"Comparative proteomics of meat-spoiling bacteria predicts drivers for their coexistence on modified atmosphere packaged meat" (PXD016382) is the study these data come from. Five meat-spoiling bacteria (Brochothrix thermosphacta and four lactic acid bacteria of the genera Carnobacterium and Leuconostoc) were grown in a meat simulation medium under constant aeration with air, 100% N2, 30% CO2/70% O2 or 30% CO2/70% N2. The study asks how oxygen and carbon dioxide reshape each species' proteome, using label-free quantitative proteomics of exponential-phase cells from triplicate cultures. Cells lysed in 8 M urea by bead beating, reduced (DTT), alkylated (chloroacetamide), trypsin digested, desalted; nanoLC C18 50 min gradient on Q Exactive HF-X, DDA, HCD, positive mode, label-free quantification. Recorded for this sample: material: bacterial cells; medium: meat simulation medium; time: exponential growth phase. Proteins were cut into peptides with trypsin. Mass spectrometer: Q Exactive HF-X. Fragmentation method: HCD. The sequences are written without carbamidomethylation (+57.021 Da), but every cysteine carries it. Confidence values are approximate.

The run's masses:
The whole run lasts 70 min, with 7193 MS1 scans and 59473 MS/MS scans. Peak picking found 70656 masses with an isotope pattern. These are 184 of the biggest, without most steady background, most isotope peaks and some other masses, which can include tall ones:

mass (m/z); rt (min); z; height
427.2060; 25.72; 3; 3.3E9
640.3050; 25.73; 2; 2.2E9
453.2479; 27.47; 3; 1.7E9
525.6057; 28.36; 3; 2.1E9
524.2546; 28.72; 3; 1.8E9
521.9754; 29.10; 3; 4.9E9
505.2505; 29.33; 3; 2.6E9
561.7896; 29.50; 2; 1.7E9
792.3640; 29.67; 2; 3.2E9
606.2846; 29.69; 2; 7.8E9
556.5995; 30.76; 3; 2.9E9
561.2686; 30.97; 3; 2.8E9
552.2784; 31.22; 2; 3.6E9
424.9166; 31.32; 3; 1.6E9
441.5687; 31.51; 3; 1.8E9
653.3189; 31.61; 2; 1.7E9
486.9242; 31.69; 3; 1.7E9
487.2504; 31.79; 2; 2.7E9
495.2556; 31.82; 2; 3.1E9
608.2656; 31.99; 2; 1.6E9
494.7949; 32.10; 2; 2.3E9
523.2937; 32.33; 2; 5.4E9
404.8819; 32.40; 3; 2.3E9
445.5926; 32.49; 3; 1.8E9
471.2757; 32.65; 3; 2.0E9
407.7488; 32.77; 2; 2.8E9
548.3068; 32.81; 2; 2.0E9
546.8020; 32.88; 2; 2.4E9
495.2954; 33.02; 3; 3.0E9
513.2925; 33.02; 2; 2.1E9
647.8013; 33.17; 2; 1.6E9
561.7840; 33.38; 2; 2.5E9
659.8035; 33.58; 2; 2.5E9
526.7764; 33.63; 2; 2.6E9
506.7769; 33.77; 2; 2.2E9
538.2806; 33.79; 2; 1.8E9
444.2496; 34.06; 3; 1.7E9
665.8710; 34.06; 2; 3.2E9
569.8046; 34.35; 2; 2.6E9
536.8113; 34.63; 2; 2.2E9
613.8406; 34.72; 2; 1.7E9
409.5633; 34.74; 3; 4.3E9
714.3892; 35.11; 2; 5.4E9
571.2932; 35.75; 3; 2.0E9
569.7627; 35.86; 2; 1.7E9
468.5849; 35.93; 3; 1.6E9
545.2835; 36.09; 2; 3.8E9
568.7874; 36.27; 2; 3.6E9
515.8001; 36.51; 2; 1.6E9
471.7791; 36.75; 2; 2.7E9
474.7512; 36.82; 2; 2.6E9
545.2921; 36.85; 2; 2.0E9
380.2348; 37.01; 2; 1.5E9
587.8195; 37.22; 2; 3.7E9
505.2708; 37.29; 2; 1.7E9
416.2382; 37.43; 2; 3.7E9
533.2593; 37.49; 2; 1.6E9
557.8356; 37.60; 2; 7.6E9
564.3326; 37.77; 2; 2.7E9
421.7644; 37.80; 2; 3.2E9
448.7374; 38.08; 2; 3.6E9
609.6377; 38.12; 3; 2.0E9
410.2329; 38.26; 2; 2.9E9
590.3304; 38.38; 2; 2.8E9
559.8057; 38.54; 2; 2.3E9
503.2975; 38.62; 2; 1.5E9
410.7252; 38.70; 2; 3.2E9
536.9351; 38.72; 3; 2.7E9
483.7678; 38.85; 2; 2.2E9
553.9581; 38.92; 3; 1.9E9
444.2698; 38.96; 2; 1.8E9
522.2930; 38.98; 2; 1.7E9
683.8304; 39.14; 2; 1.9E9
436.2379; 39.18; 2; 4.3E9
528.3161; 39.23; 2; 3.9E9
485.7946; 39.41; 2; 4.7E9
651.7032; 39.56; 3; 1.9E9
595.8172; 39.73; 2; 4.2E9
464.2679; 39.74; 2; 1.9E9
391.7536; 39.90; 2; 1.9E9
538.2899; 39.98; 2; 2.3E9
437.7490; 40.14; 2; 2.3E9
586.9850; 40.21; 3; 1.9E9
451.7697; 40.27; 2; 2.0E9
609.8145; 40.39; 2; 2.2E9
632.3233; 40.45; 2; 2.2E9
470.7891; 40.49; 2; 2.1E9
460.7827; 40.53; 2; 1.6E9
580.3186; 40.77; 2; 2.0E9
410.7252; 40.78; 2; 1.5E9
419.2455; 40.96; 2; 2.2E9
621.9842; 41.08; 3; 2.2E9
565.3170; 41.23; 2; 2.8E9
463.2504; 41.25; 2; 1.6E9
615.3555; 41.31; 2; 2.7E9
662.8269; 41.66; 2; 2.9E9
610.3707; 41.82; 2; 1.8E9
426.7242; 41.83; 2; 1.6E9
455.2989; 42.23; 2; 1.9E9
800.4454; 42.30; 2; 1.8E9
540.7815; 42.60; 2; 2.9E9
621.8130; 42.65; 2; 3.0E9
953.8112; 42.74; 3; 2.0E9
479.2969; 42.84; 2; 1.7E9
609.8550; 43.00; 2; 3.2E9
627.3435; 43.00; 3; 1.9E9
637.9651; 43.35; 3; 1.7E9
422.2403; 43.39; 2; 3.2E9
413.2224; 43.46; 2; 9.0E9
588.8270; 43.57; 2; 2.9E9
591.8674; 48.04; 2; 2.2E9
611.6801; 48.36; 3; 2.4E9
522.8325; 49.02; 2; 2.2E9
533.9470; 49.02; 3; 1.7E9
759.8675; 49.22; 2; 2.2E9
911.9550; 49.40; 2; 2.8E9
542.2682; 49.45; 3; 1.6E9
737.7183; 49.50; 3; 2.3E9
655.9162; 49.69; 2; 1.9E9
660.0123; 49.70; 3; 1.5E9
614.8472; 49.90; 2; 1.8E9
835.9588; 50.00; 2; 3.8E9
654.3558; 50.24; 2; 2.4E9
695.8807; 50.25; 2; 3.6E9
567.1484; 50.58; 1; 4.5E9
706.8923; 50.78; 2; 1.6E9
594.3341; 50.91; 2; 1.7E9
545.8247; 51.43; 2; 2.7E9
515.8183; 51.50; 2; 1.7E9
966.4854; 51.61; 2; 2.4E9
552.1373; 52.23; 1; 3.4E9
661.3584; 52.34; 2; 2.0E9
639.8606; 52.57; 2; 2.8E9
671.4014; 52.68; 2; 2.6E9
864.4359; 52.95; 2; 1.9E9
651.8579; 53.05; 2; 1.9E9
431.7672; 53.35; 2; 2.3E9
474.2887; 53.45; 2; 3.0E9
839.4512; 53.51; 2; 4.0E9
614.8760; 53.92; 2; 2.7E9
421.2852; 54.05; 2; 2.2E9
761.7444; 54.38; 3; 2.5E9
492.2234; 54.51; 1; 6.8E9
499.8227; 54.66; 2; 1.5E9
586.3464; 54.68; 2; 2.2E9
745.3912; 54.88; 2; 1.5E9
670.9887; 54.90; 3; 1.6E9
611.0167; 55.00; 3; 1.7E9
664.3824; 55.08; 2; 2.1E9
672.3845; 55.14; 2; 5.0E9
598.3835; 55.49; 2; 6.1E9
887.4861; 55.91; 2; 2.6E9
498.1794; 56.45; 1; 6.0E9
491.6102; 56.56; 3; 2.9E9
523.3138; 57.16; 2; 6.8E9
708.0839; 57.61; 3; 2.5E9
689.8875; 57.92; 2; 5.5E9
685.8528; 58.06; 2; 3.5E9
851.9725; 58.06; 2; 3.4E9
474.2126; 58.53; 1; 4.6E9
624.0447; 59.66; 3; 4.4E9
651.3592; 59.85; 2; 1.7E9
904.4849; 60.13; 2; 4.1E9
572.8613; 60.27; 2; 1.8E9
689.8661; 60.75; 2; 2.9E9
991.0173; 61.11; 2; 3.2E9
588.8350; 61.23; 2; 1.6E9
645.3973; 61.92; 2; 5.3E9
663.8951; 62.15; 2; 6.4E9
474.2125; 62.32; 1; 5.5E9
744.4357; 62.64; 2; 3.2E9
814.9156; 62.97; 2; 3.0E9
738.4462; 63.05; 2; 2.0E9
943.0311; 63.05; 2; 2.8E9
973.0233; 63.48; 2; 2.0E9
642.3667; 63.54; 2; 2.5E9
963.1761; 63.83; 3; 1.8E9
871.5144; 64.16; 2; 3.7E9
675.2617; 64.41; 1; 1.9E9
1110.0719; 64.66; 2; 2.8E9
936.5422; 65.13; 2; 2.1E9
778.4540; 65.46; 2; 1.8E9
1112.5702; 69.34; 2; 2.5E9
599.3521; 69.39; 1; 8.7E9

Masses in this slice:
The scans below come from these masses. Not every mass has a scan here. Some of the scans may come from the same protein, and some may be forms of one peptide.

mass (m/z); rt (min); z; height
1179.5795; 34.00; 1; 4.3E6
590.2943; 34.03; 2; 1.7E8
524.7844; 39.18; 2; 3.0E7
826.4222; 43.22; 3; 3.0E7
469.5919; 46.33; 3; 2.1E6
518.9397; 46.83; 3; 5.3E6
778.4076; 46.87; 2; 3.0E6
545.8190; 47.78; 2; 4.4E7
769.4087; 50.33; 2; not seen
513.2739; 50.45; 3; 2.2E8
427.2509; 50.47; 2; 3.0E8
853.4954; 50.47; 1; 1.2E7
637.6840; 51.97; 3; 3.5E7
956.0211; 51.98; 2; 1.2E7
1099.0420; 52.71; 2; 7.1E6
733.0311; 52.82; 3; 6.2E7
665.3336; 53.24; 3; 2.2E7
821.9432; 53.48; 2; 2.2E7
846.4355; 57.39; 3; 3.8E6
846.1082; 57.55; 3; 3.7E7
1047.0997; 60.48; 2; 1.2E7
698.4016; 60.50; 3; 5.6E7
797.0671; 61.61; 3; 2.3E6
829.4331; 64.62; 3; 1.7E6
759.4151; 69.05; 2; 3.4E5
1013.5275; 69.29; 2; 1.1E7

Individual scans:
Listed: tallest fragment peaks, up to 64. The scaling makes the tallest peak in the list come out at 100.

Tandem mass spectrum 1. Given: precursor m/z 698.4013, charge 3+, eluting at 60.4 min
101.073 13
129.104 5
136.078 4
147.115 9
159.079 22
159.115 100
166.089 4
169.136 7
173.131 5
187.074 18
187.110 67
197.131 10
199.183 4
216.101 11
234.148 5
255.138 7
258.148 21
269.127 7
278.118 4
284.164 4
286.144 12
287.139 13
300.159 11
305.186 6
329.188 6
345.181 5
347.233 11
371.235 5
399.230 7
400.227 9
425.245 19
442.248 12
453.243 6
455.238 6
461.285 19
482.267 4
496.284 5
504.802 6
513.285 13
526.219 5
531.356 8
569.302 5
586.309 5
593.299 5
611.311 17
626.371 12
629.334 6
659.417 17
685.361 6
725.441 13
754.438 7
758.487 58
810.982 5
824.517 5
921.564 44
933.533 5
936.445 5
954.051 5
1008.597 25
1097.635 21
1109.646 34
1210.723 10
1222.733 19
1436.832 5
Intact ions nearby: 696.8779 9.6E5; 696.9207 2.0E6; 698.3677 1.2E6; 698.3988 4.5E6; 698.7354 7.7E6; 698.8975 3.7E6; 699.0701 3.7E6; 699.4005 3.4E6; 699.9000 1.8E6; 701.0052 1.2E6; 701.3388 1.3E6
Interpreted peaks: 101.073 [imm. Q] | 129.104 [y1-18] | 147.115 [y1] | 159.079 [int AS] | 159.115 [a2] | 169.136 [int PV-28] | 187.074 [int AD] | 187.110 [b2] | 197.131 [int PV] | 216.101 [int SQ] | 234.148 [y2] | 258.148 [b3] | 269.127 [int ASQ-18] | 284.164 [int SPV] | 286.144 [int ADV] | 287.139 [int ASQ] | 300.159 [int LAD] | 305.186 [y3] | 329.188 [int SQL] | 345.181 [b4] | 399.230 [int LADV] | 400.227 [int ASQL] | 442.248 [y4] | 461.285 [y9^2] | 496.284 [y10-17^2] | 504.802 [y10^2] | 513.285 [y5] | 569.302 [b6-17] | 626.371 [y6] | 725.441 [y7] | 754.438 [y15^2] | 810.982 [y16^2] | 824.517 [y8] | 921.564 [y9] | 954.051 [y19^2] | 1008.597 [y10] | 1109.646 [y11] | 1222.733 [y12] | 1436.832 [y14]
Interpretation: SVASQLADVLTSPVVIAHASK [confident]
Source protein: Glycerol-3-phosphate dehydrogenase [NAD(P)+] (gpsA, A0A7Z8D0U1)

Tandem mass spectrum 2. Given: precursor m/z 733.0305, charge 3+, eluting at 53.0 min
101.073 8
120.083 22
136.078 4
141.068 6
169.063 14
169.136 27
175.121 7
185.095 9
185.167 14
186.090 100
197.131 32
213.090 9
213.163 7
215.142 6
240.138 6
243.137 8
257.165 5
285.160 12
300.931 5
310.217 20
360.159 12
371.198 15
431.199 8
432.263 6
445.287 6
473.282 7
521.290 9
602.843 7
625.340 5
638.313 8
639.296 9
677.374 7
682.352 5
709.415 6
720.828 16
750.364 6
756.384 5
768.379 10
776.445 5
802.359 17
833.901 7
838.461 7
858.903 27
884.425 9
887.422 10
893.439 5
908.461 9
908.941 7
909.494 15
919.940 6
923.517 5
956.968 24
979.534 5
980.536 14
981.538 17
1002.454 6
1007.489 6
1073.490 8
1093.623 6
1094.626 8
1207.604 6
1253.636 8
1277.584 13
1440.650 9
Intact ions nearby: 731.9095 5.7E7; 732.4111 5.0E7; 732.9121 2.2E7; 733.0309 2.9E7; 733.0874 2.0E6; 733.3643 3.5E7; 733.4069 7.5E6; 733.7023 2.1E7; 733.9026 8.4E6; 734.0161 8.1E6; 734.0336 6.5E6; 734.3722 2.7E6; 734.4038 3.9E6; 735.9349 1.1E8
Interpreted peaks: 101.073 [imm. Q] | 120.083 [imm. F] | 136.078 [imm. Y] | 169.063 [b2-17] | 169.136 [int VP-28] | 175.121 [y1] | 185.167 [int VL-28] | 186.090 [b2] | 197.131 [int VP] | 213.163 [int VL] | 257.165 [a3] | 285.160 [b3] | 310.217 [int PVL] | 473.282 [int PVLY] | 521.290 [y4] | 638.313 [y16^3] | 639.296 [y11^2] | 720.828 [y12^2] | 750.364 [y6] | 802.359 [y13^2] | 858.903 [y14^2] | 887.422 [y7] | 956.968 [y16^2] | 1002.454 [y8] | 1073.490 [y9] | 1277.584 [y11] | 1440.650 [y12]
Interpretation: ANVPVLYYGFADHNDFQAR [confident]
Source protein: a variant or close relative of UDP-N-acetylmuramate--L-alanine ligase (murC, A0AAW8RB66)

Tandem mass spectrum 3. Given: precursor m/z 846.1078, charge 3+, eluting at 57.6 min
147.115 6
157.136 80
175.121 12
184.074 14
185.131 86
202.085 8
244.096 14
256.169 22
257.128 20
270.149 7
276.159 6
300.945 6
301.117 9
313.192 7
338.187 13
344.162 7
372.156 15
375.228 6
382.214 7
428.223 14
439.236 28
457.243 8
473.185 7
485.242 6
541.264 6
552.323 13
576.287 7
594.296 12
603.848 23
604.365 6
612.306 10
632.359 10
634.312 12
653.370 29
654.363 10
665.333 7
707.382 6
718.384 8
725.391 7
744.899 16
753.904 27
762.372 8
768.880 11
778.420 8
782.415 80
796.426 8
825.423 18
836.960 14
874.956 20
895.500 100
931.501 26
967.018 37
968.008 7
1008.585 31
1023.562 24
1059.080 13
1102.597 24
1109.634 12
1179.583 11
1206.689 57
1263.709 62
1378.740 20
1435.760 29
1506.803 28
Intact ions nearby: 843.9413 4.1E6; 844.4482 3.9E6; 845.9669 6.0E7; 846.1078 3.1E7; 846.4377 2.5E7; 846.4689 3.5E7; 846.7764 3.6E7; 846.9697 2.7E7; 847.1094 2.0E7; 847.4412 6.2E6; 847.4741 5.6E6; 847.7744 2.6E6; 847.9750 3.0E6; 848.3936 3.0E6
Interpreted peaks: 147.115 [y1] | 184.074 [b3-18] | 202.085 [b3] | 276.159 [y2] | 375.228 [y3] | 473.185 [b6-18] | 634.312 [y6] | 762.372 [y7] | 768.880 [y14^2] | 825.423 [y15^2] | 874.956 [y16^2] | 931.501 [y17^2] | 967.018 [y18^2] | 1023.562 [y19^2] | 1059.080 [y20^2] | 1102.597 [y21^2] | 1179.583 [y11]
Interpretation: GSGMSALALVLNDKGFNVQGSDVEK [confident]
Source protein: UDP-N-acetylmuramate--L-alanine ligase (murC, A0AAW8RB66)
Likely co-fragmented peptide: AIAGDGPTLIETLTYR (2+), giving 175.121 [y1] | 185.131 [b2] | 256.169 [b3] | 313.192 [b4] | 338.187 [y2] | 428.223 [b5] | 439.236 [y3] | 485.242 [b6] | 552.323 [y4] | 653.370 [y5] | 782.415 [y6] | 796.426 [b9] | 895.500 [y7] | 1008.585 [y8] | 1109.634 [y9] | 1206.689 [y10] | 1263.709 [y11] | 1378.740 [y12] | 1435.760 [y13] | 1506.803 [y14]

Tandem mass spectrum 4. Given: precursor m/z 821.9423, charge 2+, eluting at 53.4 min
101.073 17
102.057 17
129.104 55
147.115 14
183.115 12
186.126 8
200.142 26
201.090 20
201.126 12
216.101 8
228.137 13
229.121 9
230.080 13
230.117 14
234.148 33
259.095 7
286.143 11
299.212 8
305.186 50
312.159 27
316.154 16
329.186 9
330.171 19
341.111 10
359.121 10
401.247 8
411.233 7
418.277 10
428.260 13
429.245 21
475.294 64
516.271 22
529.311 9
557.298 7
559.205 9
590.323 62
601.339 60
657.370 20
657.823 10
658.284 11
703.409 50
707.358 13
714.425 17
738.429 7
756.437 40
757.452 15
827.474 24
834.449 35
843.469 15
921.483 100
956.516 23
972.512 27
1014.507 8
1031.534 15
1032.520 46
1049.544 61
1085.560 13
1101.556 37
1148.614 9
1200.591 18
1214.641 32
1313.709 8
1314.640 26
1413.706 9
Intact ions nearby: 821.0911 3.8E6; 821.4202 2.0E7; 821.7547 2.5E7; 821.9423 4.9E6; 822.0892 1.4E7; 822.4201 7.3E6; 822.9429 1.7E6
Interpreted peaks: 102.057 [imm. E] | 183.115 [b2-18] | 201.126 [b2] | 312.159 [b3-18] | 330.171 [b3] | 401.247 [a4] | 411.233 [b4-18] | 429.245 [b4] | 601.339 [y5] | 714.425 [y6] | 843.469 [y7] | 972.512 [y8] | 1101.556 [y9] | 1214.641 [y10] | 1313.709 [y11]
Interpretation: ISEVLEEEIPSELR [confident]
Source protein: Glycerol-3-phosphate dehydrogenase [NAD(P)+] (gpsA, A0A7Z8D0U1)
Likely co-fragmented peptide: AKVETQVAEENNVQSMIDGLASK (3+), giving 147.115 [y1] | 200.142 [b2] | 234.148 [y2] | 299.212 [b3] | 305.186 [y3] | 475.294 [y5] | 590.323 [y6] | 657.370 [b6] | 703.409 [y7] | 756.437 [b7] | 827.474 [b8] | 834.449 [y8] | 921.483 [y9] | 956.516 [b9] | 1049.544 [y10] | 1085.560 [b10] | 1148.614 [y11]

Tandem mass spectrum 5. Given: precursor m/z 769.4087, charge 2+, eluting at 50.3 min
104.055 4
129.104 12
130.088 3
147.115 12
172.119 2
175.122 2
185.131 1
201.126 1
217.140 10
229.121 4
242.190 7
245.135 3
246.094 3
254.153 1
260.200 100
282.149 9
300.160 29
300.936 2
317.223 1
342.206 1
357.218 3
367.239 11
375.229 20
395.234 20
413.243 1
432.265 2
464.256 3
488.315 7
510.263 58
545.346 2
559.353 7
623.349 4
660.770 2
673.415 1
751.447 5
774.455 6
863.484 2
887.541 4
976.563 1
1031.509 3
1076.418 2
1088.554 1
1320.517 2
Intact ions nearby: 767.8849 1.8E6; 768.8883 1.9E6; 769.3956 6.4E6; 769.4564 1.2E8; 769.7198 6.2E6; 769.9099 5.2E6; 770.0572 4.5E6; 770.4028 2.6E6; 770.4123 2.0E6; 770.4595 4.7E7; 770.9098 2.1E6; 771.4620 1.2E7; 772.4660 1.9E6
Interpreted peaks: 104.055 [imm. M] | 129.104 [y1-18] | 130.088 [y1-17] | 147.115 [y1] | 242.190 [y2-18] | 246.094 [b2] | 260.200 [y2] | 317.223 [y3] | 342.206 [y6-17^2] | 863.484 [y7]
Interpretation: MNTNTLYHFVGIK [confident]
Source protein: UDP-N-acetylmuramate--L-alanine ligase (murC, A0AAW8RB66)

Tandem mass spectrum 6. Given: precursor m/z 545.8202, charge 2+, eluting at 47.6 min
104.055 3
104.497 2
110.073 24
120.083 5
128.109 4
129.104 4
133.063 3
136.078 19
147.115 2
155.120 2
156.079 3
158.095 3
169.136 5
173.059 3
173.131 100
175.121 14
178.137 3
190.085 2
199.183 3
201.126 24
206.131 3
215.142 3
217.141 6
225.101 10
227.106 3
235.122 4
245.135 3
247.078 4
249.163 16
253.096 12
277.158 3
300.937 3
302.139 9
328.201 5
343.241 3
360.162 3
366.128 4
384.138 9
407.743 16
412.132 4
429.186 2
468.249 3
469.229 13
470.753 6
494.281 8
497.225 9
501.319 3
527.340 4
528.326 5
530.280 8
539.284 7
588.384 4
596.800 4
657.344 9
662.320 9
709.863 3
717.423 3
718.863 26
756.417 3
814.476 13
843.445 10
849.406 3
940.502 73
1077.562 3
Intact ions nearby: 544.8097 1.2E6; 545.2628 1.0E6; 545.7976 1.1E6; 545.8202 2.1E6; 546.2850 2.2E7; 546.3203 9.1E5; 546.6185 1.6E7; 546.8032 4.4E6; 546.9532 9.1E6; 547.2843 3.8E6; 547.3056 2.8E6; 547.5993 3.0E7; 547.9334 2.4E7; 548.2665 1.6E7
Interpreted peaks: 129.104 [y1-18] | 136.078 [imm. Y] | 147.115 [y1] | 249.163 [a2] | 277.158 [b2] | 407.743 [y7^2] | 588.384 [y5] | 717.423 [y6] | 814.476 [y7]
Interpretation: YLPEIQLSK [probable]
Source protein: Glycerol-3-phosphate dehydrogenase [NAD(P)+] (gpsA, A0A7Z8D0U1)

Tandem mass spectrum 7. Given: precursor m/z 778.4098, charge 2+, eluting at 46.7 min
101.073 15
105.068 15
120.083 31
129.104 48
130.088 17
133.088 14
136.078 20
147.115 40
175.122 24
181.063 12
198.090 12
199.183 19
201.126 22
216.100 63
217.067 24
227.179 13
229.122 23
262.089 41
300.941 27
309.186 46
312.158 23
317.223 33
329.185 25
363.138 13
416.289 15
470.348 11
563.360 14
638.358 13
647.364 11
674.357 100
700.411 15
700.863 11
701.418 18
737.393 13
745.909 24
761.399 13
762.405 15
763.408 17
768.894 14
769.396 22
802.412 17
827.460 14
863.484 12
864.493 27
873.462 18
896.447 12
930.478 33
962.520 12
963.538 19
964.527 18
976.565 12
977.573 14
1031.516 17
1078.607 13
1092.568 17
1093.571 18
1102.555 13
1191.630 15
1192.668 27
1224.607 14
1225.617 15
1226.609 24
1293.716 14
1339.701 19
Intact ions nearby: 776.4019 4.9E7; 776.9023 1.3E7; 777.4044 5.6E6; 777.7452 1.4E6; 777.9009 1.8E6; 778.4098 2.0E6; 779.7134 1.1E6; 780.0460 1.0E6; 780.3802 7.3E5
Interpreted peaks: 120.083 [imm. F] | 129.104 [y1-18] | 130.088 [y1-17] | 136.078 [imm. Y] | 147.115 [y1] | 198.090 [b2-64] | 262.089 [b2] | 317.223 [y3] | 329.185 [int NTL] | 363.138 [b3] | 416.289 [y4] | 563.360 [y5] | 638.358 [y11-17^2] | 700.411 [y6] | 701.418 [y6+i] | 768.894 [precursor-17^2] | 769.396 [precursor-17^2+i] | 863.484 [y7] | 864.493 [y7+i] | 976.565 [y8] | 977.573 [y8+i] | 1191.630 [y10]
Interpretation: M(ox)NTNTLYHFVGIK at M+2 [confident]
Source protein: UDP-N-acetylmuramate--L-alanine ligase (murC, A0AAW8RB66)

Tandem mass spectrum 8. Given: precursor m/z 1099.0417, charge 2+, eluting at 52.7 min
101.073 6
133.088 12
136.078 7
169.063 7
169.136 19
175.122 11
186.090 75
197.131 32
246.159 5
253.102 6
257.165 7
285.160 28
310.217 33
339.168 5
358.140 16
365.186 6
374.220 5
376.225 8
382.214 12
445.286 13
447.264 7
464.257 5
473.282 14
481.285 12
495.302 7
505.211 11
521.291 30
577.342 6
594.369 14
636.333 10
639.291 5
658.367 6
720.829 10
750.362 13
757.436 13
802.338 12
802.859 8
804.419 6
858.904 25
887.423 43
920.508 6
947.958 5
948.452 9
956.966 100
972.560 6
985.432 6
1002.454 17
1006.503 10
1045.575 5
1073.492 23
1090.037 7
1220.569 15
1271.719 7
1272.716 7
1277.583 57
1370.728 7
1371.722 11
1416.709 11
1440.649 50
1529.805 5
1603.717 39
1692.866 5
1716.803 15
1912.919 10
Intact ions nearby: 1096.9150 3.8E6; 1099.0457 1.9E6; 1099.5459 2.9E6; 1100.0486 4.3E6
Same neutral mass as scan 2, at another charge and at about the same time. The peaks in common include scan 2's y8, y9, y11, y11^2, y12, y12^2, y14^2 and y16^2.
Interpreted peaks: 101.073 [imm. Q] | 136.078 [imm. Y] | 169.063 [b2-17] | 169.136 [int VP-28] | 175.122 [y1] | 186.090 [b2] | 197.131 [int VP] | 246.159 [y2] | 257.165 [a3] | 285.160 [b3] | 310.217 [int PVL] | 365.186 [b4-17] | 374.220 [y3] | 376.225 [int VLY] | 382.214 [b4] | 464.257 [b5-17] | 473.282 [int PVLY] | 481.285 [b5] | 505.211 [int NDFQ] | 521.291 [y4] | 577.342 [b6-17] | 594.369 [b6] | 639.291 [y11^2] | 720.829 [y12^2] | 750.362 [y6] | 757.436 [b7] | 858.904 [y14^2] | 887.423 [y7] | 920.508 [b8] | 947.958 [y16-18^2] | 948.452 [y16-17^2] | 956.966 [y16^2] | 985.432 [y8-17] | 1002.454 [y8] | 1006.503 [y17^2] | 1073.492 [y9] | 1090.037 [precursor-18^2] | 1220.569 [y10] | 1277.583 [y11] | 1440.649 [y12] | 1603.717 [y13] | 1716.803 [y14] | 1912.919 [y16]
Interpretation: ANVPVLYYGFADHNDFQAR [confident]
Source protein: a variant or close relative of UDP-N-acetylmuramate--L-alanine ligase (murC, A0AAW8RB66)

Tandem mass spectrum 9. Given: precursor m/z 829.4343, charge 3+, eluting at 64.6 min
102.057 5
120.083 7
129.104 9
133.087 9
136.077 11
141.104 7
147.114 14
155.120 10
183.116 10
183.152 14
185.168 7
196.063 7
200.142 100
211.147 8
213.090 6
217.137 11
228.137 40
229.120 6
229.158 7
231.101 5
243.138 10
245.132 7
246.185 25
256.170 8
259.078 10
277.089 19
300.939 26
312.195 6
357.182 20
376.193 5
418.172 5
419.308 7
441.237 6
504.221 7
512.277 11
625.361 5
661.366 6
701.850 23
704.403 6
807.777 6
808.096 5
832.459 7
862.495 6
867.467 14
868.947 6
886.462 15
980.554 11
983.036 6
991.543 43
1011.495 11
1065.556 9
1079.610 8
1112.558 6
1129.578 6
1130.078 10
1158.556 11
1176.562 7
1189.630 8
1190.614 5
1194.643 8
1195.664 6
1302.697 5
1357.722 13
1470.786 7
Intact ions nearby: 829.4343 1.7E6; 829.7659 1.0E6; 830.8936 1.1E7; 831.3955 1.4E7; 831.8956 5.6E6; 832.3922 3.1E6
Interpreted peaks: 102.057 [imm. E] | 129.104 [y1-18] | 136.077 [imm. Y] | 147.114 [y1] | 183.152 [int PI-28] | 200.142 [a2] | 211.147 [int PI] | 213.090 [int TE-18] | 228.137 [b2] | 229.158 [y2-17] | 231.101 [int TE] | 243.138 [int IE] | 246.185 [y2] | 259.078 [int EM(ox)-18] | 277.089 [int EM(ox)] | 312.195 [int PIT] | 357.182 [b3] | 441.237 [int PITE] | 504.221 [b4] | 512.277 [int PITEA] | 625.361 [int PITEAI] | 704.403 [y6] | 867.467 [y7] | 886.462 [y15^2] | 980.554 [y8] | 983.036 [y17-17^2] | 991.543 [y17^2] | 1079.610 [y9] | 1129.578 [y19^2] | 1130.078 [y19^2+i] | 1194.643 [y10] | 1357.722 [y11] | 1470.786 [y12]
Interpretation: NIEM(ox)PITEAIYDVLYNKTDVK at M+1 [confident]
Source protein: Glycerol-3-phosphate dehydrogenase [NAD(P)+] (gpsA, A0A7Z8D0U1)

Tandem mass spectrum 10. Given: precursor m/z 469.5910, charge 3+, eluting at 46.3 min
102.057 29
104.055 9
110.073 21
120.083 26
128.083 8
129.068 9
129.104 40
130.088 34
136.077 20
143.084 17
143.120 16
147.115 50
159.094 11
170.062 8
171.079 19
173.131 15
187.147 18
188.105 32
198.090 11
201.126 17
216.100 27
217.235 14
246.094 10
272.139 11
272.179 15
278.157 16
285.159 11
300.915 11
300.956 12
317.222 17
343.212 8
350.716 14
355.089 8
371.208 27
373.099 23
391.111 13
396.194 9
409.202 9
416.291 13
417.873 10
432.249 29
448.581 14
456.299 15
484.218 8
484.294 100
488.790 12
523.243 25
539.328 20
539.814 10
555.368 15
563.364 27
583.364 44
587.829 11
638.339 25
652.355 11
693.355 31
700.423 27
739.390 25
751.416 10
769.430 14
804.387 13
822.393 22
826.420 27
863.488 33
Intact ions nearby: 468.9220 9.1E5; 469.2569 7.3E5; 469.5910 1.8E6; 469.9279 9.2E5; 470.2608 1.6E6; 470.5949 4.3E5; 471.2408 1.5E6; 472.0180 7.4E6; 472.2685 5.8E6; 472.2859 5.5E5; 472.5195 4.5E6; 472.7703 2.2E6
Relative to scan 5, the neutral mass is about 131.05 Da lighter. Shared peaks include scan 5's y1, y3 and y7.
Interpreted peaks: 110.073 [imm. H] | 120.083 [imm. F] | 129.104 [y1-18] | 130.088 [y1-17] | 136.077 [imm. Y] | 147.115 [y1] | 188.105 [a2] | 198.090 [b2-18] | 216.100 [b2] | 317.222 [y3] | 350.716 [y6^2] | 416.291 [y4] | 432.249 [y7^2] | 488.790 [y8^2] | 563.364 [y5] | 587.829 [y10-17^2] | 700.423 [y6] | 863.488 [y7]
Interpretation: NTNTLYHFVGIK [confident]
Source protein: UDP-N-acetylmuramate--L-alanine ligase (murC, A0AAW8RB66)

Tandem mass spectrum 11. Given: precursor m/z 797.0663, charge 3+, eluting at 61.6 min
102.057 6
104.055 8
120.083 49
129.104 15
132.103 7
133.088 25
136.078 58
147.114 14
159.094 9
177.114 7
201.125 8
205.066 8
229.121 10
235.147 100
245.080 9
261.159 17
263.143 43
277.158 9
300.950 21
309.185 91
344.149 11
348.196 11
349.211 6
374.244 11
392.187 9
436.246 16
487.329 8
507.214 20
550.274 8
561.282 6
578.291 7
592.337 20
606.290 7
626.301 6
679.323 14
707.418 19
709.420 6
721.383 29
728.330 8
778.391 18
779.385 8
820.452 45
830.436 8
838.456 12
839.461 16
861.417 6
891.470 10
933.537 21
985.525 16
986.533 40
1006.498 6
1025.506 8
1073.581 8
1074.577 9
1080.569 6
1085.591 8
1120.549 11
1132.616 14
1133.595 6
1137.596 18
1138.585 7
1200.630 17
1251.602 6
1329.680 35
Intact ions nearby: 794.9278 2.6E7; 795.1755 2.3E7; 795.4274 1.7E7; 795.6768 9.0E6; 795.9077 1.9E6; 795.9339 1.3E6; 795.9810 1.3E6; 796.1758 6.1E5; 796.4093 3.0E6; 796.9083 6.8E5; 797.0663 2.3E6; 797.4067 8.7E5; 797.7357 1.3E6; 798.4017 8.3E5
Interpreted peaks: 102.057 [imm. E] | 104.055 [imm. M] | 129.104 [y1-18] | 147.114 [y1] | 349.211 [y3] | 436.246 [y4] | 550.274 [b5] | 592.337 [y6] | 626.301 [b11^2] | 679.323 [b6] | 721.383 [y7] | 728.330 [b13^2] | 778.391 [b7] | 820.452 [y8] | 891.470 [b8] | 933.537 [y9] | 1006.498 [b9] | 1080.569 [y10] | 1120.549 [b10] | 1137.596 [y11] | 1251.602 [b11]
Interpretation: GHNLQEVLDNMGM(ox)IVEGVSTTK at M+1 [confident]
Source protein: Glycerol-3-phosphate dehydrogenase [NAD(P)+] (gpsA, A0A7Z8D0U1)

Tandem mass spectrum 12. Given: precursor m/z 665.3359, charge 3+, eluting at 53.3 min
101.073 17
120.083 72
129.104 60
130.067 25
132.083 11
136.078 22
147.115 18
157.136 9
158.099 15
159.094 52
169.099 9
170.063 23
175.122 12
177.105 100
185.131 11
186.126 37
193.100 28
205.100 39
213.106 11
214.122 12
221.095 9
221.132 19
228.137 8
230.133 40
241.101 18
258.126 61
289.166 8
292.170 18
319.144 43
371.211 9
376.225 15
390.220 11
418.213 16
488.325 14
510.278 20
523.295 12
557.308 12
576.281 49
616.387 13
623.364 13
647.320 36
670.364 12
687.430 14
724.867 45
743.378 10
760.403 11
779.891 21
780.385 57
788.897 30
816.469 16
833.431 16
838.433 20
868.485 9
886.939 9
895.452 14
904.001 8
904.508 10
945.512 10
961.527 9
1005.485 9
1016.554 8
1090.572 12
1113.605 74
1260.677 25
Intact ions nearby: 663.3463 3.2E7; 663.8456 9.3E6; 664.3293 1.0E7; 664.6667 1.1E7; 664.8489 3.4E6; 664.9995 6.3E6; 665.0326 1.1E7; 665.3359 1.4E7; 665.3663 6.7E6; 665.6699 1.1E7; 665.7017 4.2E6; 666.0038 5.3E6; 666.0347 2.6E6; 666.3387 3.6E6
Interpreted peaks: 101.073 [imm. Q] | 120.083 [imm. F] | 129.104 [y1-18] | 136.078 [imm. Y] | 147.115 [y1] | 177.105 [a2] | 205.100 [b2] | 319.144 [b3] | 376.225 [y3] | 390.220 [a4] | 418.213 [b4] | 523.295 [y4] | 670.364 [y5] | 724.867 [y12^2] | 779.891 [y13-18^2] | 780.385 [y13-17^2] | 788.897 [y13^2] | 833.431 [y6] | 838.433 [y14^2] | 886.939 [y15-17^2] | 895.452 [y15^2] | 961.527 [y7] | 1090.572 [y8]
Interpretation: GFNVQGSDVEKYFFTQK [confident]
Source protein: UDP-N-acetylmuramate--L-alanine ligase (murC, A0AAW8RB66)
Likely co-fragmented peptide: WAIAYKFPAEEAQTIVR (3+), giving 175.122 [y1] | 258.126 [b2] | 371.211 [b3] | 488.325 [y4] | 616.387 [y5] | 816.469 [y7] | 945.512 [y8] | 1016.554 [y9] | 1113.605 [y10] | 1260.677 [y11]

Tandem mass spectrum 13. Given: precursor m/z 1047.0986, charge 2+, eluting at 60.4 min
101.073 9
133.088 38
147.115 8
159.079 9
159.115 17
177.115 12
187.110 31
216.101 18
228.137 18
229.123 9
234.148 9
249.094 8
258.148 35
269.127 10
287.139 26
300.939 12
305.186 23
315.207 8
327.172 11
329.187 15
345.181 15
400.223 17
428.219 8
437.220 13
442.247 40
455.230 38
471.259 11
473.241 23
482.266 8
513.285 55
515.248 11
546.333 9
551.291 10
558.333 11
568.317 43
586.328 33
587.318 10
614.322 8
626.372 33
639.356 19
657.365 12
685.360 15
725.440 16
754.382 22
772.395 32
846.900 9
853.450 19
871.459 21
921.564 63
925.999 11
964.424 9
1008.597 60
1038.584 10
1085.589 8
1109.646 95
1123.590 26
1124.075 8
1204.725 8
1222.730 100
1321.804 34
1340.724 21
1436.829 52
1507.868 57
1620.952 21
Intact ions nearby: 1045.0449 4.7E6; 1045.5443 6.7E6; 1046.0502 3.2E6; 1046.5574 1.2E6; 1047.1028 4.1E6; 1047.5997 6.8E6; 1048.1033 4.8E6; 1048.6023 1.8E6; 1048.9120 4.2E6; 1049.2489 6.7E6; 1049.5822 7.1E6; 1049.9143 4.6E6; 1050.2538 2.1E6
The same neutral mass as scan 1, at another charge and at about the same time. The peaks in common include scan 1's y5, y6, y7, y9, y10, y11, y12 and y14.
Interpreted peaks: 101.073 [imm. Q] | 147.115 [y1] | 159.079 [int AS] | 159.115 [a2] | 187.110 [b2] | 216.101 [int SQ] | 234.148 [y2] | 258.148 [b3] | 269.127 [int ASQ-18] | 287.139 [int ASQ] | 305.186 [y3] | 327.172 [b4-18] | 329.187 [int SQL] | 345.181 [b4] | 400.223 [int ASQL] | 428.219 [int QLAD] | 442.247 [y4] | 455.230 [b5-18] | 473.241 [b5] | 513.285 [y5] | 558.333 [a6] | 568.317 [b6-18] | 586.328 [b6] | 626.372 [y6] | 639.356 [b7-18] | 657.365 [b7] | 725.440 [y7] | 754.382 [b8-18] | 772.395 [b8] | 853.450 [b9-18] | 871.459 [b9] | 921.564 [y9] | 1008.597 [y10] | 1038.584 [precursor-17^2] | 1085.589 [b11] | 1109.646 [y11] | 1204.725 [y12-18] | 1222.730 [y12] | 1321.804 [y13] | 1436.829 [y14] | 1507.868 [y15] | 1620.952 [y16]
Interpretation: SVASQLADVLTSPVVIAHASK [confident]
Source protein: Glycerol-3-phosphate dehydrogenase [NAD(P)+] (gpsA, A0A7Z8D0U1)

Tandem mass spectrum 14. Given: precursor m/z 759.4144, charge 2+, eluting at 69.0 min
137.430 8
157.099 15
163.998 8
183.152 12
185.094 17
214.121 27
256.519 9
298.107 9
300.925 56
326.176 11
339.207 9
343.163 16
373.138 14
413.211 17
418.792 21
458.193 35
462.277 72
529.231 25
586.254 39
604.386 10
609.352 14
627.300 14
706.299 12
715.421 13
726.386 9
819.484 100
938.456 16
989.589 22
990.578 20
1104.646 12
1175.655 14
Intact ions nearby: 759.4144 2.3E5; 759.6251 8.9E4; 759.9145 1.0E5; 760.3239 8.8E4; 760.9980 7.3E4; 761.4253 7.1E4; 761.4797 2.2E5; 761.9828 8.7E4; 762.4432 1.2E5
Interpreted peaks: 214.121 [b2] | 339.207 [int AGIP] | 343.163 [b3] | 373.138 [int EDAG] | 458.193 [b4] | 462.277 [y4] | 529.231 [b5] | 586.254 [b6] | 609.352 [y5] | 819.484 [y7] | 989.589 [y9] | 1175.655 [y11]
Interpretation: (carb)-GIEDAGIPIFPFAK [probable]
Source protein: UDP-N-acetylmuramate--L-alanine ligase (murC, A0AAW8RB66)

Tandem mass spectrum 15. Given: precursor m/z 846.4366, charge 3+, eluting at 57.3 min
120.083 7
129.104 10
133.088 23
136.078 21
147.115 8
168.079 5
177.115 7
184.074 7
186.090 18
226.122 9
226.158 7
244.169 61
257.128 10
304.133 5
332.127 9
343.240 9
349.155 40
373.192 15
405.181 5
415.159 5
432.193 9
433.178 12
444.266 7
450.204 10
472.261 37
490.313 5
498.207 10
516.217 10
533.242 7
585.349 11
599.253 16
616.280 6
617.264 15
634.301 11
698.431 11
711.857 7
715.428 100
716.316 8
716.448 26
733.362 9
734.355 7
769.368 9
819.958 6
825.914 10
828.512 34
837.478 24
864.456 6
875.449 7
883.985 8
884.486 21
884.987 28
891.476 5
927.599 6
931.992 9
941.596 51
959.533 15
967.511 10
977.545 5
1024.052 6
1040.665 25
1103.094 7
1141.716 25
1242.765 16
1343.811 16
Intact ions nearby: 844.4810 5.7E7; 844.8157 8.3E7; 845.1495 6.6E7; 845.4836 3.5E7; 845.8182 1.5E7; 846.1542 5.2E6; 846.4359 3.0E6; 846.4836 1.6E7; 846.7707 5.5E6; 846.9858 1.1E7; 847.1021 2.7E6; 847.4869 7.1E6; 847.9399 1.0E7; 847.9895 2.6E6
Relative to scan 3, the neutral mass is about 0.99 Da heavier. Shared peaks include that scan's y1. Shifted by that mass, divided by the ion's charge: scan 3's y14^2 to 769.368, y15^2 to 825.914, y16^2 to 875.449, y17^2 to 931.992, y18^2 to 967.511.
Interpreted peaks: 120.083 [imm. F] | 129.104 [y1-18] | 147.115 [y1] | 184.074 [b3-18] | 711.857 [y13^2] | 769.368 [y14^2] | 825.914 [y15^2] | 875.449 [y16^2] | 931.992 [y17^2] | 967.511 [y18^2] | 1024.052 [y19^2] | 1103.094 [y21^2]
Interpretation: GSGMSALALVLN(deam)DKGFNVQGSDVEK [likely] / GSGMSALALVLNDKGFN(deam)VQGSDVEK [unlikely]
The fragments leave the site open.
Source protein: UDP-N-acetylmuramate--L-alanine ligase (murC, A0AAW8RB66)

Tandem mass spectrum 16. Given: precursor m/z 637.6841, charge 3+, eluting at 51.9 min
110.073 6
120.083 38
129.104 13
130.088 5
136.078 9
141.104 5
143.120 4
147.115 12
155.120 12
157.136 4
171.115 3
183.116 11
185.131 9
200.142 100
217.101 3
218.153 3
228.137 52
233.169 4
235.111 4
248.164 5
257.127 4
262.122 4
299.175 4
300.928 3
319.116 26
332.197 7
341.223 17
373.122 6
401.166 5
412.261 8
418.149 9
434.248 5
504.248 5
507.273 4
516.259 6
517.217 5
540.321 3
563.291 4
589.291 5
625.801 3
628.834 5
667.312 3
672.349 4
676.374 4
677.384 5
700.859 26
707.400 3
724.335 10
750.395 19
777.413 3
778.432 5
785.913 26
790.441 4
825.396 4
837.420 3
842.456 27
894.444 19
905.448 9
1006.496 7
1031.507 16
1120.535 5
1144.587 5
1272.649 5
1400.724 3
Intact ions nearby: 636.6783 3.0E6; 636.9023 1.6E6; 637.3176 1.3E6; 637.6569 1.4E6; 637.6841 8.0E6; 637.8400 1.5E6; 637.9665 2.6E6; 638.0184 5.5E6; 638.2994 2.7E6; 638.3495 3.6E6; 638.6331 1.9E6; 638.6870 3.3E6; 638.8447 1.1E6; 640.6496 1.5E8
Interpreted peaks: 110.073 [imm. H] | 129.104 [y1-18] | 130.088 [y1-17] | 136.078 [imm. Y] | 143.120 [int AV-28] | 147.115 [y1] | 157.136 [int IA-28] | 171.115 [int AV] | 185.131 [int IA] | 200.142 [a2] | 218.153 [y2] | 228.137 [b2] | 257.127 [int GAGA] | 299.175 [int AVGA] | 332.197 [y3] | 341.223 [b3] | 412.261 [b4] | 504.248 [y5] | 516.259 [y10^2] | 667.312 [y6] | 672.349 [y14^2] | 700.859 [y15^2] | 724.335 [y7] | 750.395 [y16^2] | 785.913 [y17^2] | 837.420 [y8] | 842.456 [y18^2] | 894.444 [y9] | 1031.507 [y10] | 1144.587 [y11] | 1272.649 [y13]
Interpretation: NIIAVGAGALHGLGYGDNAK [confident]
Source protein: Glycerol-3-phosphate dehydrogenase [NAD(P)+] (gpsA, A0A7Z8D0U1)

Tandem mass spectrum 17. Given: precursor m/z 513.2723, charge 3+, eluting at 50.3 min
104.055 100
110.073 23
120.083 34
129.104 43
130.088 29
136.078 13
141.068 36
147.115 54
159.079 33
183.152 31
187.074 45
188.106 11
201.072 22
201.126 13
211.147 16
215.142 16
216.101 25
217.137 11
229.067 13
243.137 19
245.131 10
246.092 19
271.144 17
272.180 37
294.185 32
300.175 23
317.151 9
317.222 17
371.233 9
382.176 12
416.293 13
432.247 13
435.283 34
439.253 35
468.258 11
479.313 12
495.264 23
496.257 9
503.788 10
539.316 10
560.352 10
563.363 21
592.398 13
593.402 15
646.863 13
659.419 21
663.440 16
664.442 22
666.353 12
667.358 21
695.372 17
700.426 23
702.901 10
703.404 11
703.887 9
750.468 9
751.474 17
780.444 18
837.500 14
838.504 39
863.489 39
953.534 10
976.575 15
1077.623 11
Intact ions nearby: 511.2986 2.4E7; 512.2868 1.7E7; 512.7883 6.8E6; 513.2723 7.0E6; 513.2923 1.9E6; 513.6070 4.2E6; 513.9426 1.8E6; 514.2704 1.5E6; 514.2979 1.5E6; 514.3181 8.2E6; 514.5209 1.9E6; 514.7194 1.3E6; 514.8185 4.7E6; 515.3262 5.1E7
Same neutral mass as scan 5, in a different charge state and at about the same time. The peaks in common include that scan's b2, y1, y3 and y7.
Interpreted peaks: 104.055 [imm. M] | 110.073 [imm. H] | 120.083 [imm. F] | 129.104 [y1-18] | 130.088 [y1-17] | 136.078 [imm. Y] | 147.115 [y1] | 229.067 [b2-17] | 246.092 [b2] | 317.151 [int TNT] | 317.222 [y3] | 416.293 [y4] | 432.247 [y7^2] | 539.316 [y9^2] | 563.363 [y5] | 646.863 [y11^2] | 695.372 [y12-17^2] | 700.426 [y6] | 703.887 [y12^2] | 863.489 [y7] | 976.575 [y8] | 1077.623 [y9]
Interpretation: MNTNTLYHFVGIK [confident]
Source protein: UDP-N-acetylmuramate--L-alanine ligase (murC, A0AAW8RB66)

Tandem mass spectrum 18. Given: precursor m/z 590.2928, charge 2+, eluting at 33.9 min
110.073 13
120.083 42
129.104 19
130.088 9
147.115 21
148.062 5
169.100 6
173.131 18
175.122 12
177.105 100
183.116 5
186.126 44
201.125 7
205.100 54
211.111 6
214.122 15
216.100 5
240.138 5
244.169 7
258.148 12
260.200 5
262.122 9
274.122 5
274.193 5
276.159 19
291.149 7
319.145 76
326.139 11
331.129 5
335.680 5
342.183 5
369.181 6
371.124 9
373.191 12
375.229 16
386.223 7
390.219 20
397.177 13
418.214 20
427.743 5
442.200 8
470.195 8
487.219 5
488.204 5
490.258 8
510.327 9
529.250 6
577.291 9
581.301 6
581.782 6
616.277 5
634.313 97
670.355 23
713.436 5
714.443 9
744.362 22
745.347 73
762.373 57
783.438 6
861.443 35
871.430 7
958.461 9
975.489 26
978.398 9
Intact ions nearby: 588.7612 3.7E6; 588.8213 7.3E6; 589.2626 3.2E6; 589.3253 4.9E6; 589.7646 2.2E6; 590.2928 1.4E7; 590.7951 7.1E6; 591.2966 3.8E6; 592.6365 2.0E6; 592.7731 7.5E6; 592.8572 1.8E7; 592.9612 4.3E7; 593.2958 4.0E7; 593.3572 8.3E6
Compared with scan 12, this peptide measures about 814.41 Da lighter. Recurring here: scan 12's b2, b3, b4 and y1. Moved by the same mass: that scan's y8 to 276.159 (y2 here).
Interpreted peaks: 120.083 [imm. F] | 129.104 [y1-18] | 130.088 [y1-17] | 147.115 [y1] | 177.105 [a2] | 186.126 [int NV-28] | 205.100 [b2] | 214.122 [int NV] | 258.148 [y2-18] | 262.122 [int FN] | 276.159 [y2] | 291.149 [a3] | 319.145 [b3] | 342.183 [int NVQ] | 375.229 [y3] | 390.219 [a4] | 418.214 [b4] | 490.258 [y4] | 529.250 [b5-17] | 577.291 [y5] | 581.782 [precursor-17^2] | 634.313 [y6] | 744.362 [y7-18] | 745.347 [y7-17] | 762.373 [y7] | 861.443 [y8] | 958.461 [y9-17] | 975.489 [y9]
Interpretation: GFNVQGSDVEK [confident]
Source protein: UDP-N-acetylmuramate--L-alanine ligase (murC, A0AAW8RB66)

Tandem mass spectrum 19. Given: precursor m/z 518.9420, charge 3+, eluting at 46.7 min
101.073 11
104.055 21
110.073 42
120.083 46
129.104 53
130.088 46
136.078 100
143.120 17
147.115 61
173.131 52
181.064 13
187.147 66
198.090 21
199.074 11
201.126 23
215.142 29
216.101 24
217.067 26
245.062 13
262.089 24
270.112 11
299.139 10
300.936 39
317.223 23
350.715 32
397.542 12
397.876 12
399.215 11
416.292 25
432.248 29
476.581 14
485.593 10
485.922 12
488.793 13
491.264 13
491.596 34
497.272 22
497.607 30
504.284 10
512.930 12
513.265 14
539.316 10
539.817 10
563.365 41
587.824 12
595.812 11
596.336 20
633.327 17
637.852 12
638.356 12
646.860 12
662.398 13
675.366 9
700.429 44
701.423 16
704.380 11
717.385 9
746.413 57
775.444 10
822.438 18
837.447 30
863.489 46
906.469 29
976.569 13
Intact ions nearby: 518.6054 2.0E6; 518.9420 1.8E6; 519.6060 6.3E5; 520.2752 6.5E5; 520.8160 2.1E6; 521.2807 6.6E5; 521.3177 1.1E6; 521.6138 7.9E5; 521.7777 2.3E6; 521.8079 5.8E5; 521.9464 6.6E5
Interpreted peaks: 104.055 [imm. M] | 110.073 [imm. H] | 120.083 [imm. F] | 129.104 [y1-18] | 130.088 [y1-17] | 136.078 [imm. Y] | 147.115 [y1] | 187.147 [int TL-28] | 198.090 [b2-64] | 215.142 [int TL] | 216.101 [int NT] | 245.062 [b2-17] | 262.089 [b2] | 299.139 [b3-64] | 317.223 [y3] | 350.715 [y6^2] | 416.292 [y4] | 432.248 [y7^2] | 488.793 [y8^2] | 497.272 [precursor-64^3] | 497.607 [precursor-64^3+i] | 512.930 [precursor-17^3] | 513.265 [precursor-17^3+i] | 539.316 [y9^2] | 539.817 [y9^2+i] | 563.365 [y5] | 587.824 [y10-17^2] | 596.336 [y10^2] | 637.852 [y11-18^2] | 638.356 [y11-18^2+i] | 646.860 [y11^2] | 700.429 [y6] | 863.489 [y7] | 976.569 [y8]
Interpretation: M(ox)NTNTLYHFVGIK at M+1 [confident]
Source protein: UDP-N-acetylmuramate--L-alanine ligase (murC, A0AAW8RB66)

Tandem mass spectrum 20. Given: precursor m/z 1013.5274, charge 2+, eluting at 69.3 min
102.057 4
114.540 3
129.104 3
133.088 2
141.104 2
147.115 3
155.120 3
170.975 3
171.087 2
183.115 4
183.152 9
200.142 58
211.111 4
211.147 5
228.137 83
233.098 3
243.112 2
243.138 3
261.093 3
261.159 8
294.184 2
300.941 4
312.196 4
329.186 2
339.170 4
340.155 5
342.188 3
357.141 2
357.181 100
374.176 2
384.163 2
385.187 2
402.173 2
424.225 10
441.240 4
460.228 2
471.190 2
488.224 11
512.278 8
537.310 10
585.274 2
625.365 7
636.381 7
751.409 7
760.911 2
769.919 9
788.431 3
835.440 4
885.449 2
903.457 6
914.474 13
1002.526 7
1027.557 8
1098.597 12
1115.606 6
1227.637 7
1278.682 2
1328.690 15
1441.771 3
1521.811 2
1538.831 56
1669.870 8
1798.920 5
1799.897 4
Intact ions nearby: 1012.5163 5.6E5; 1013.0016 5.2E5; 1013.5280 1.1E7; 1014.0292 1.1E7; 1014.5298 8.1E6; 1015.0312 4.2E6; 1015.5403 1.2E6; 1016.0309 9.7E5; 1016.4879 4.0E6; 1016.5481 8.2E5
Interpreted peaks: 102.057 [imm. E] | 129.104 [y1-18] | 147.115 [y1] | 183.152 [int PI-28] | 200.142 [a2] | 211.111 [b2-17] | 211.147 [int PI] | 228.137 [b2] | 233.098 [int EM-28] | 243.138 [int IE] | 261.093 [int EM] | 261.159 [y2] | 294.184 [int PIT-18] | 312.196 [int PIT] | 329.186 [a3] | 339.170 [b3-18] | 340.155 [b3-17] | 342.188 [int MPI] | 357.181 [b3] | 374.176 [int IEM] | 424.225 [y3] | 441.240 [int PITE] | 460.228 [a4] | 488.224 [b4] | 512.278 [int PITEA] | 537.310 [y4] | 585.274 [b5] | 625.365 [int PITEAI] | 636.381 [y5] | 751.409 [y6] | 760.911 [y13-18^2] | 769.919 [y13^2] | 835.440 [y14^2] | 914.474 [y7] | 1027.557 [y8] | 1098.597 [y9] | 1227.637 [y10] | 1328.690 [y11] | 1441.771 [y12] | 1521.811 [y13-17] | 1538.831 [y13] | 1669.870 [y14] | 1798.920 [y15]
Interpretation: NIEMPITEAIYDVLYNK [confident]
Source protein: Glycerol-3-phosphate dehydrogenase [NAD(P)+] (gpsA, A0A7Z8D0U1)

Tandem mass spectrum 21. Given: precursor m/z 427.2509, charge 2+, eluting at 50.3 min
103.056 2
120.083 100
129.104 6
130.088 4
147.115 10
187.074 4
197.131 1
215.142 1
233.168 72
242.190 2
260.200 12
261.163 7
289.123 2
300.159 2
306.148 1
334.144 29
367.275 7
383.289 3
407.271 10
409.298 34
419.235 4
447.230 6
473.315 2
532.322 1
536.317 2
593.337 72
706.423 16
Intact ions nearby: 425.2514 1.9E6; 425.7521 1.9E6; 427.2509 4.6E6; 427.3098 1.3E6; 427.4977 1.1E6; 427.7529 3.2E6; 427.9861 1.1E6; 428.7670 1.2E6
Interpreted peaks: 120.083 [imm. F] | 129.104 [y1-18] | 130.088 [y1-17] | 147.115 [y1] | 187.074 [int GE] | 233.168 [a2] | 242.190 [y2-18] | 260.200 [y2] | 261.163 [b2] | 300.159 [int IGE] | 334.144 [int GEF] | 407.271 [y3] | 419.235 [a4] | 447.230 [b4] | 536.317 [y4] | 593.337 [y5] | 706.423 [y6]
Interpretation: FIGEFLK [probable] / FLGEFIK [unlikely]
The I/L forms fit the peaks equally well.
Source protein: UDP-N-acetylmuramate--L-alanine ligase (murC, A0AAW8RB66)

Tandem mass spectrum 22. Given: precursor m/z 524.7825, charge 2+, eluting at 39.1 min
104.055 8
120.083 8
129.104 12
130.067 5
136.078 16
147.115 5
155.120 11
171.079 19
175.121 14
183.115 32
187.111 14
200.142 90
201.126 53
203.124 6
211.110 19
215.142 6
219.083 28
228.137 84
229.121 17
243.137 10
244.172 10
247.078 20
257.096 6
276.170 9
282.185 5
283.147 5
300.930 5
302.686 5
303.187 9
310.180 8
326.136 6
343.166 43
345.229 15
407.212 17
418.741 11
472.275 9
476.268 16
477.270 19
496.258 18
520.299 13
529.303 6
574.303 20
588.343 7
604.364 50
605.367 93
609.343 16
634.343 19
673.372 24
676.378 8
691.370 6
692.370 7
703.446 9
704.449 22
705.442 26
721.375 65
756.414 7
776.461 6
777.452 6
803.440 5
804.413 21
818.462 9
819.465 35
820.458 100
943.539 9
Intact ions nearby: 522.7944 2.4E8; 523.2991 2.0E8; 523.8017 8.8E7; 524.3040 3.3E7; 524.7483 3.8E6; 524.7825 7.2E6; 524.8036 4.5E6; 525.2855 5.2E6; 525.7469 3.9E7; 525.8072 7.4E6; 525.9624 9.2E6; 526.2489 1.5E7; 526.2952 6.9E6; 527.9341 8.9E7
Interpreted peaks: 104.055 [imm. M] | 175.121 [y1] | 201.126 [a2] | 211.110 [b2-18] | 229.121 [b2] | 276.170 [y2] | 310.180 [b3-18] | 407.212 [y3] | 520.299 [y4] | 634.343 [y5] | 721.375 [y6]
Interpretation: EVVSNLMTR [confident]
Source protein: Glycerol-3-phosphate dehydrogenase [NAD(P)+] (gpsA, A0A7Z8D0U1)
Likely co-fragmented peptide: DMMVNDGIR (2+), giving 247.078 [b2] | 345.229 [y3] | 574.303 [y5] | 673.372 [y6] | 804.413 [y7]

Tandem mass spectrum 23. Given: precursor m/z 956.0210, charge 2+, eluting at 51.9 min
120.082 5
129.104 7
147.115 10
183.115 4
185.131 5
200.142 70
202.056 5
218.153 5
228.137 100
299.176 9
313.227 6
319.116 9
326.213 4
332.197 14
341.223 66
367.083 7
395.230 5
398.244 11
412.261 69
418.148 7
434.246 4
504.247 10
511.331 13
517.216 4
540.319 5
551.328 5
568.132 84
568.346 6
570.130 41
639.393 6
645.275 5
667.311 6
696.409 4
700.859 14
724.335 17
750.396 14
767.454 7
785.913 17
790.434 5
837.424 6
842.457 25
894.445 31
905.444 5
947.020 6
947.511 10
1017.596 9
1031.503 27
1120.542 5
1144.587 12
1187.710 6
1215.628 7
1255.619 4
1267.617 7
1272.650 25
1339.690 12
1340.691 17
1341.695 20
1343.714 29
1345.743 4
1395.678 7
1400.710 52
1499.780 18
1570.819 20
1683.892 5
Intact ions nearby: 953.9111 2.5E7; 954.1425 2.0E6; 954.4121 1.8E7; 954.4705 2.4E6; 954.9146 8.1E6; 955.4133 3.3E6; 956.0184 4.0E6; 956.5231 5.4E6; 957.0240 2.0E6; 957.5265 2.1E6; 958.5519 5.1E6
The same neutral mass as scan 16, in a different charge state and at about the same time. Shared peaks include scan 16's y9, y10, y11, y13, y15^2, y16^2, y17^2 and y18^2.
Interpreted peaks: 129.104 [y1-18] | 147.115 [y1] | 185.131 [int IA] | 200.142 [a2] | 218.153 [y2] | 228.137 [b2] | 299.176 [int AVGA] | 313.227 [a3] | 332.197 [y3] | 341.223 [b3] | 395.230 [b4-17] | 412.261 [b4] | 504.247 [y5] | 511.331 [b5] | 551.328 [b6-17] | 639.393 [b7] | 667.311 [y6] | 696.409 [b8] | 700.859 [y15^2] | 724.335 [y7] | 750.396 [y16^2] | 767.454 [b9] | 785.913 [y17^2] | 837.424 [y8] | 842.457 [y18^2] | 894.445 [y9] | 947.020 [precursor-18^2] | 947.511 [precursor-17^2] | 1017.596 [b11] | 1031.503 [y10] | 1144.587 [y11] | 1187.710 [b13] | 1215.628 [y12] | 1255.619 [y13-17] | 1272.650 [y13] | 1400.710 [y15] | 1499.780 [y16] | 1570.819 [y17] | 1683.892 [y18]
Interpretation: NIIAVGAGALHGLGYGDNAK [confident]
Source protein: Glycerol-3-phosphate dehydrogenase [NAD(P)+] (gpsA, A0A7Z8D0U1)

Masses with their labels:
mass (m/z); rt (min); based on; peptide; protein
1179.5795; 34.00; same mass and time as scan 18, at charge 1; GFNVQGSDVEK; murC
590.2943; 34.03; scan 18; GFNVQGSDVEK; murC
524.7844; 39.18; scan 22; EVVSNLMTR; gpsA
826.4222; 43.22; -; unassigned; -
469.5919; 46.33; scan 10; NTNTLYHFVGIK; murC
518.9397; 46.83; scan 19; M(ox)NTNTLYHFVGIK at M+1; murC
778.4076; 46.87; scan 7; M(ox)NTNTLYHFVGIK at M+2; murC
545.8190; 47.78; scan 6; YLPEIQLSK; gpsA
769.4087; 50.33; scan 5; MNTNTLYHFVGIK; murC
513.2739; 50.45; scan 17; MNTNTLYHFVGIK; murC
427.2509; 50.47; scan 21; FIGEFLK; murC
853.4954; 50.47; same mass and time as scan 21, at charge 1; FIGEFLK; murC
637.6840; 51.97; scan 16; NIIAVGAGALHGLGYGDNAK; gpsA
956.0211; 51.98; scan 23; NIIAVGAGALHGLGYGDNAK; gpsA
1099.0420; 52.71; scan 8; ANVPVLYYGFADHNDFQAR; a variant or close relative of murC
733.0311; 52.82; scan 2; ANVPVLYYGFADHNDFQAR; a variant or close relative of murC
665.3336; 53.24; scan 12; GFNVQGSDVEKYFFTQK; murC
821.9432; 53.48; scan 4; ISEVLEEEIPSELR; gpsA
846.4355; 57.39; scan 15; GSGMSALALVLN(deam)DKGFNVQGSDVEK (site uncertain); murC
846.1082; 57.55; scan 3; GSGMSALALVLNDKGFNVQGSDVEK; murC
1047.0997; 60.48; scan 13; SVASQLADVLTSPVVIAHASK; gpsA
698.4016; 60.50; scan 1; SVASQLADVLTSPVVIAHASK; gpsA
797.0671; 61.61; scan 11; GHNLQEVLDNMGM(ox)IVEGVSTTK at M+1; gpsA
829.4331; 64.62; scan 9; NIEM(ox)PITEAIYDVLYNKTDVK at M+1; gpsA
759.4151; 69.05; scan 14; (carb)-GIEDAGIPIFPFAK; murC
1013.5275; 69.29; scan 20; NIEMPITEAIYDVLYNK; gpsA

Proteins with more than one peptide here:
- Scans 1, 4, 6, 9, 11, 13, 16, 20, 22 and 23: 8 peptides of Glycerol-3-phosphate dehydrogenase [NAD(P)+] (gpsA, A0A7Z8D0U1). These scans cover residues 50-58, 87-107, 117-130, 194-213, 268-289 and 299-328 of its 334 residues.
- Scans 2, 3, 5, 7, 8, 10, 12, 14, 15, 17, 18, 19 and 21: 8 peptides of UDP-N-acetylmuramate--L-alanine ligase (murC, A0AAW8RB66) or of its close relatives.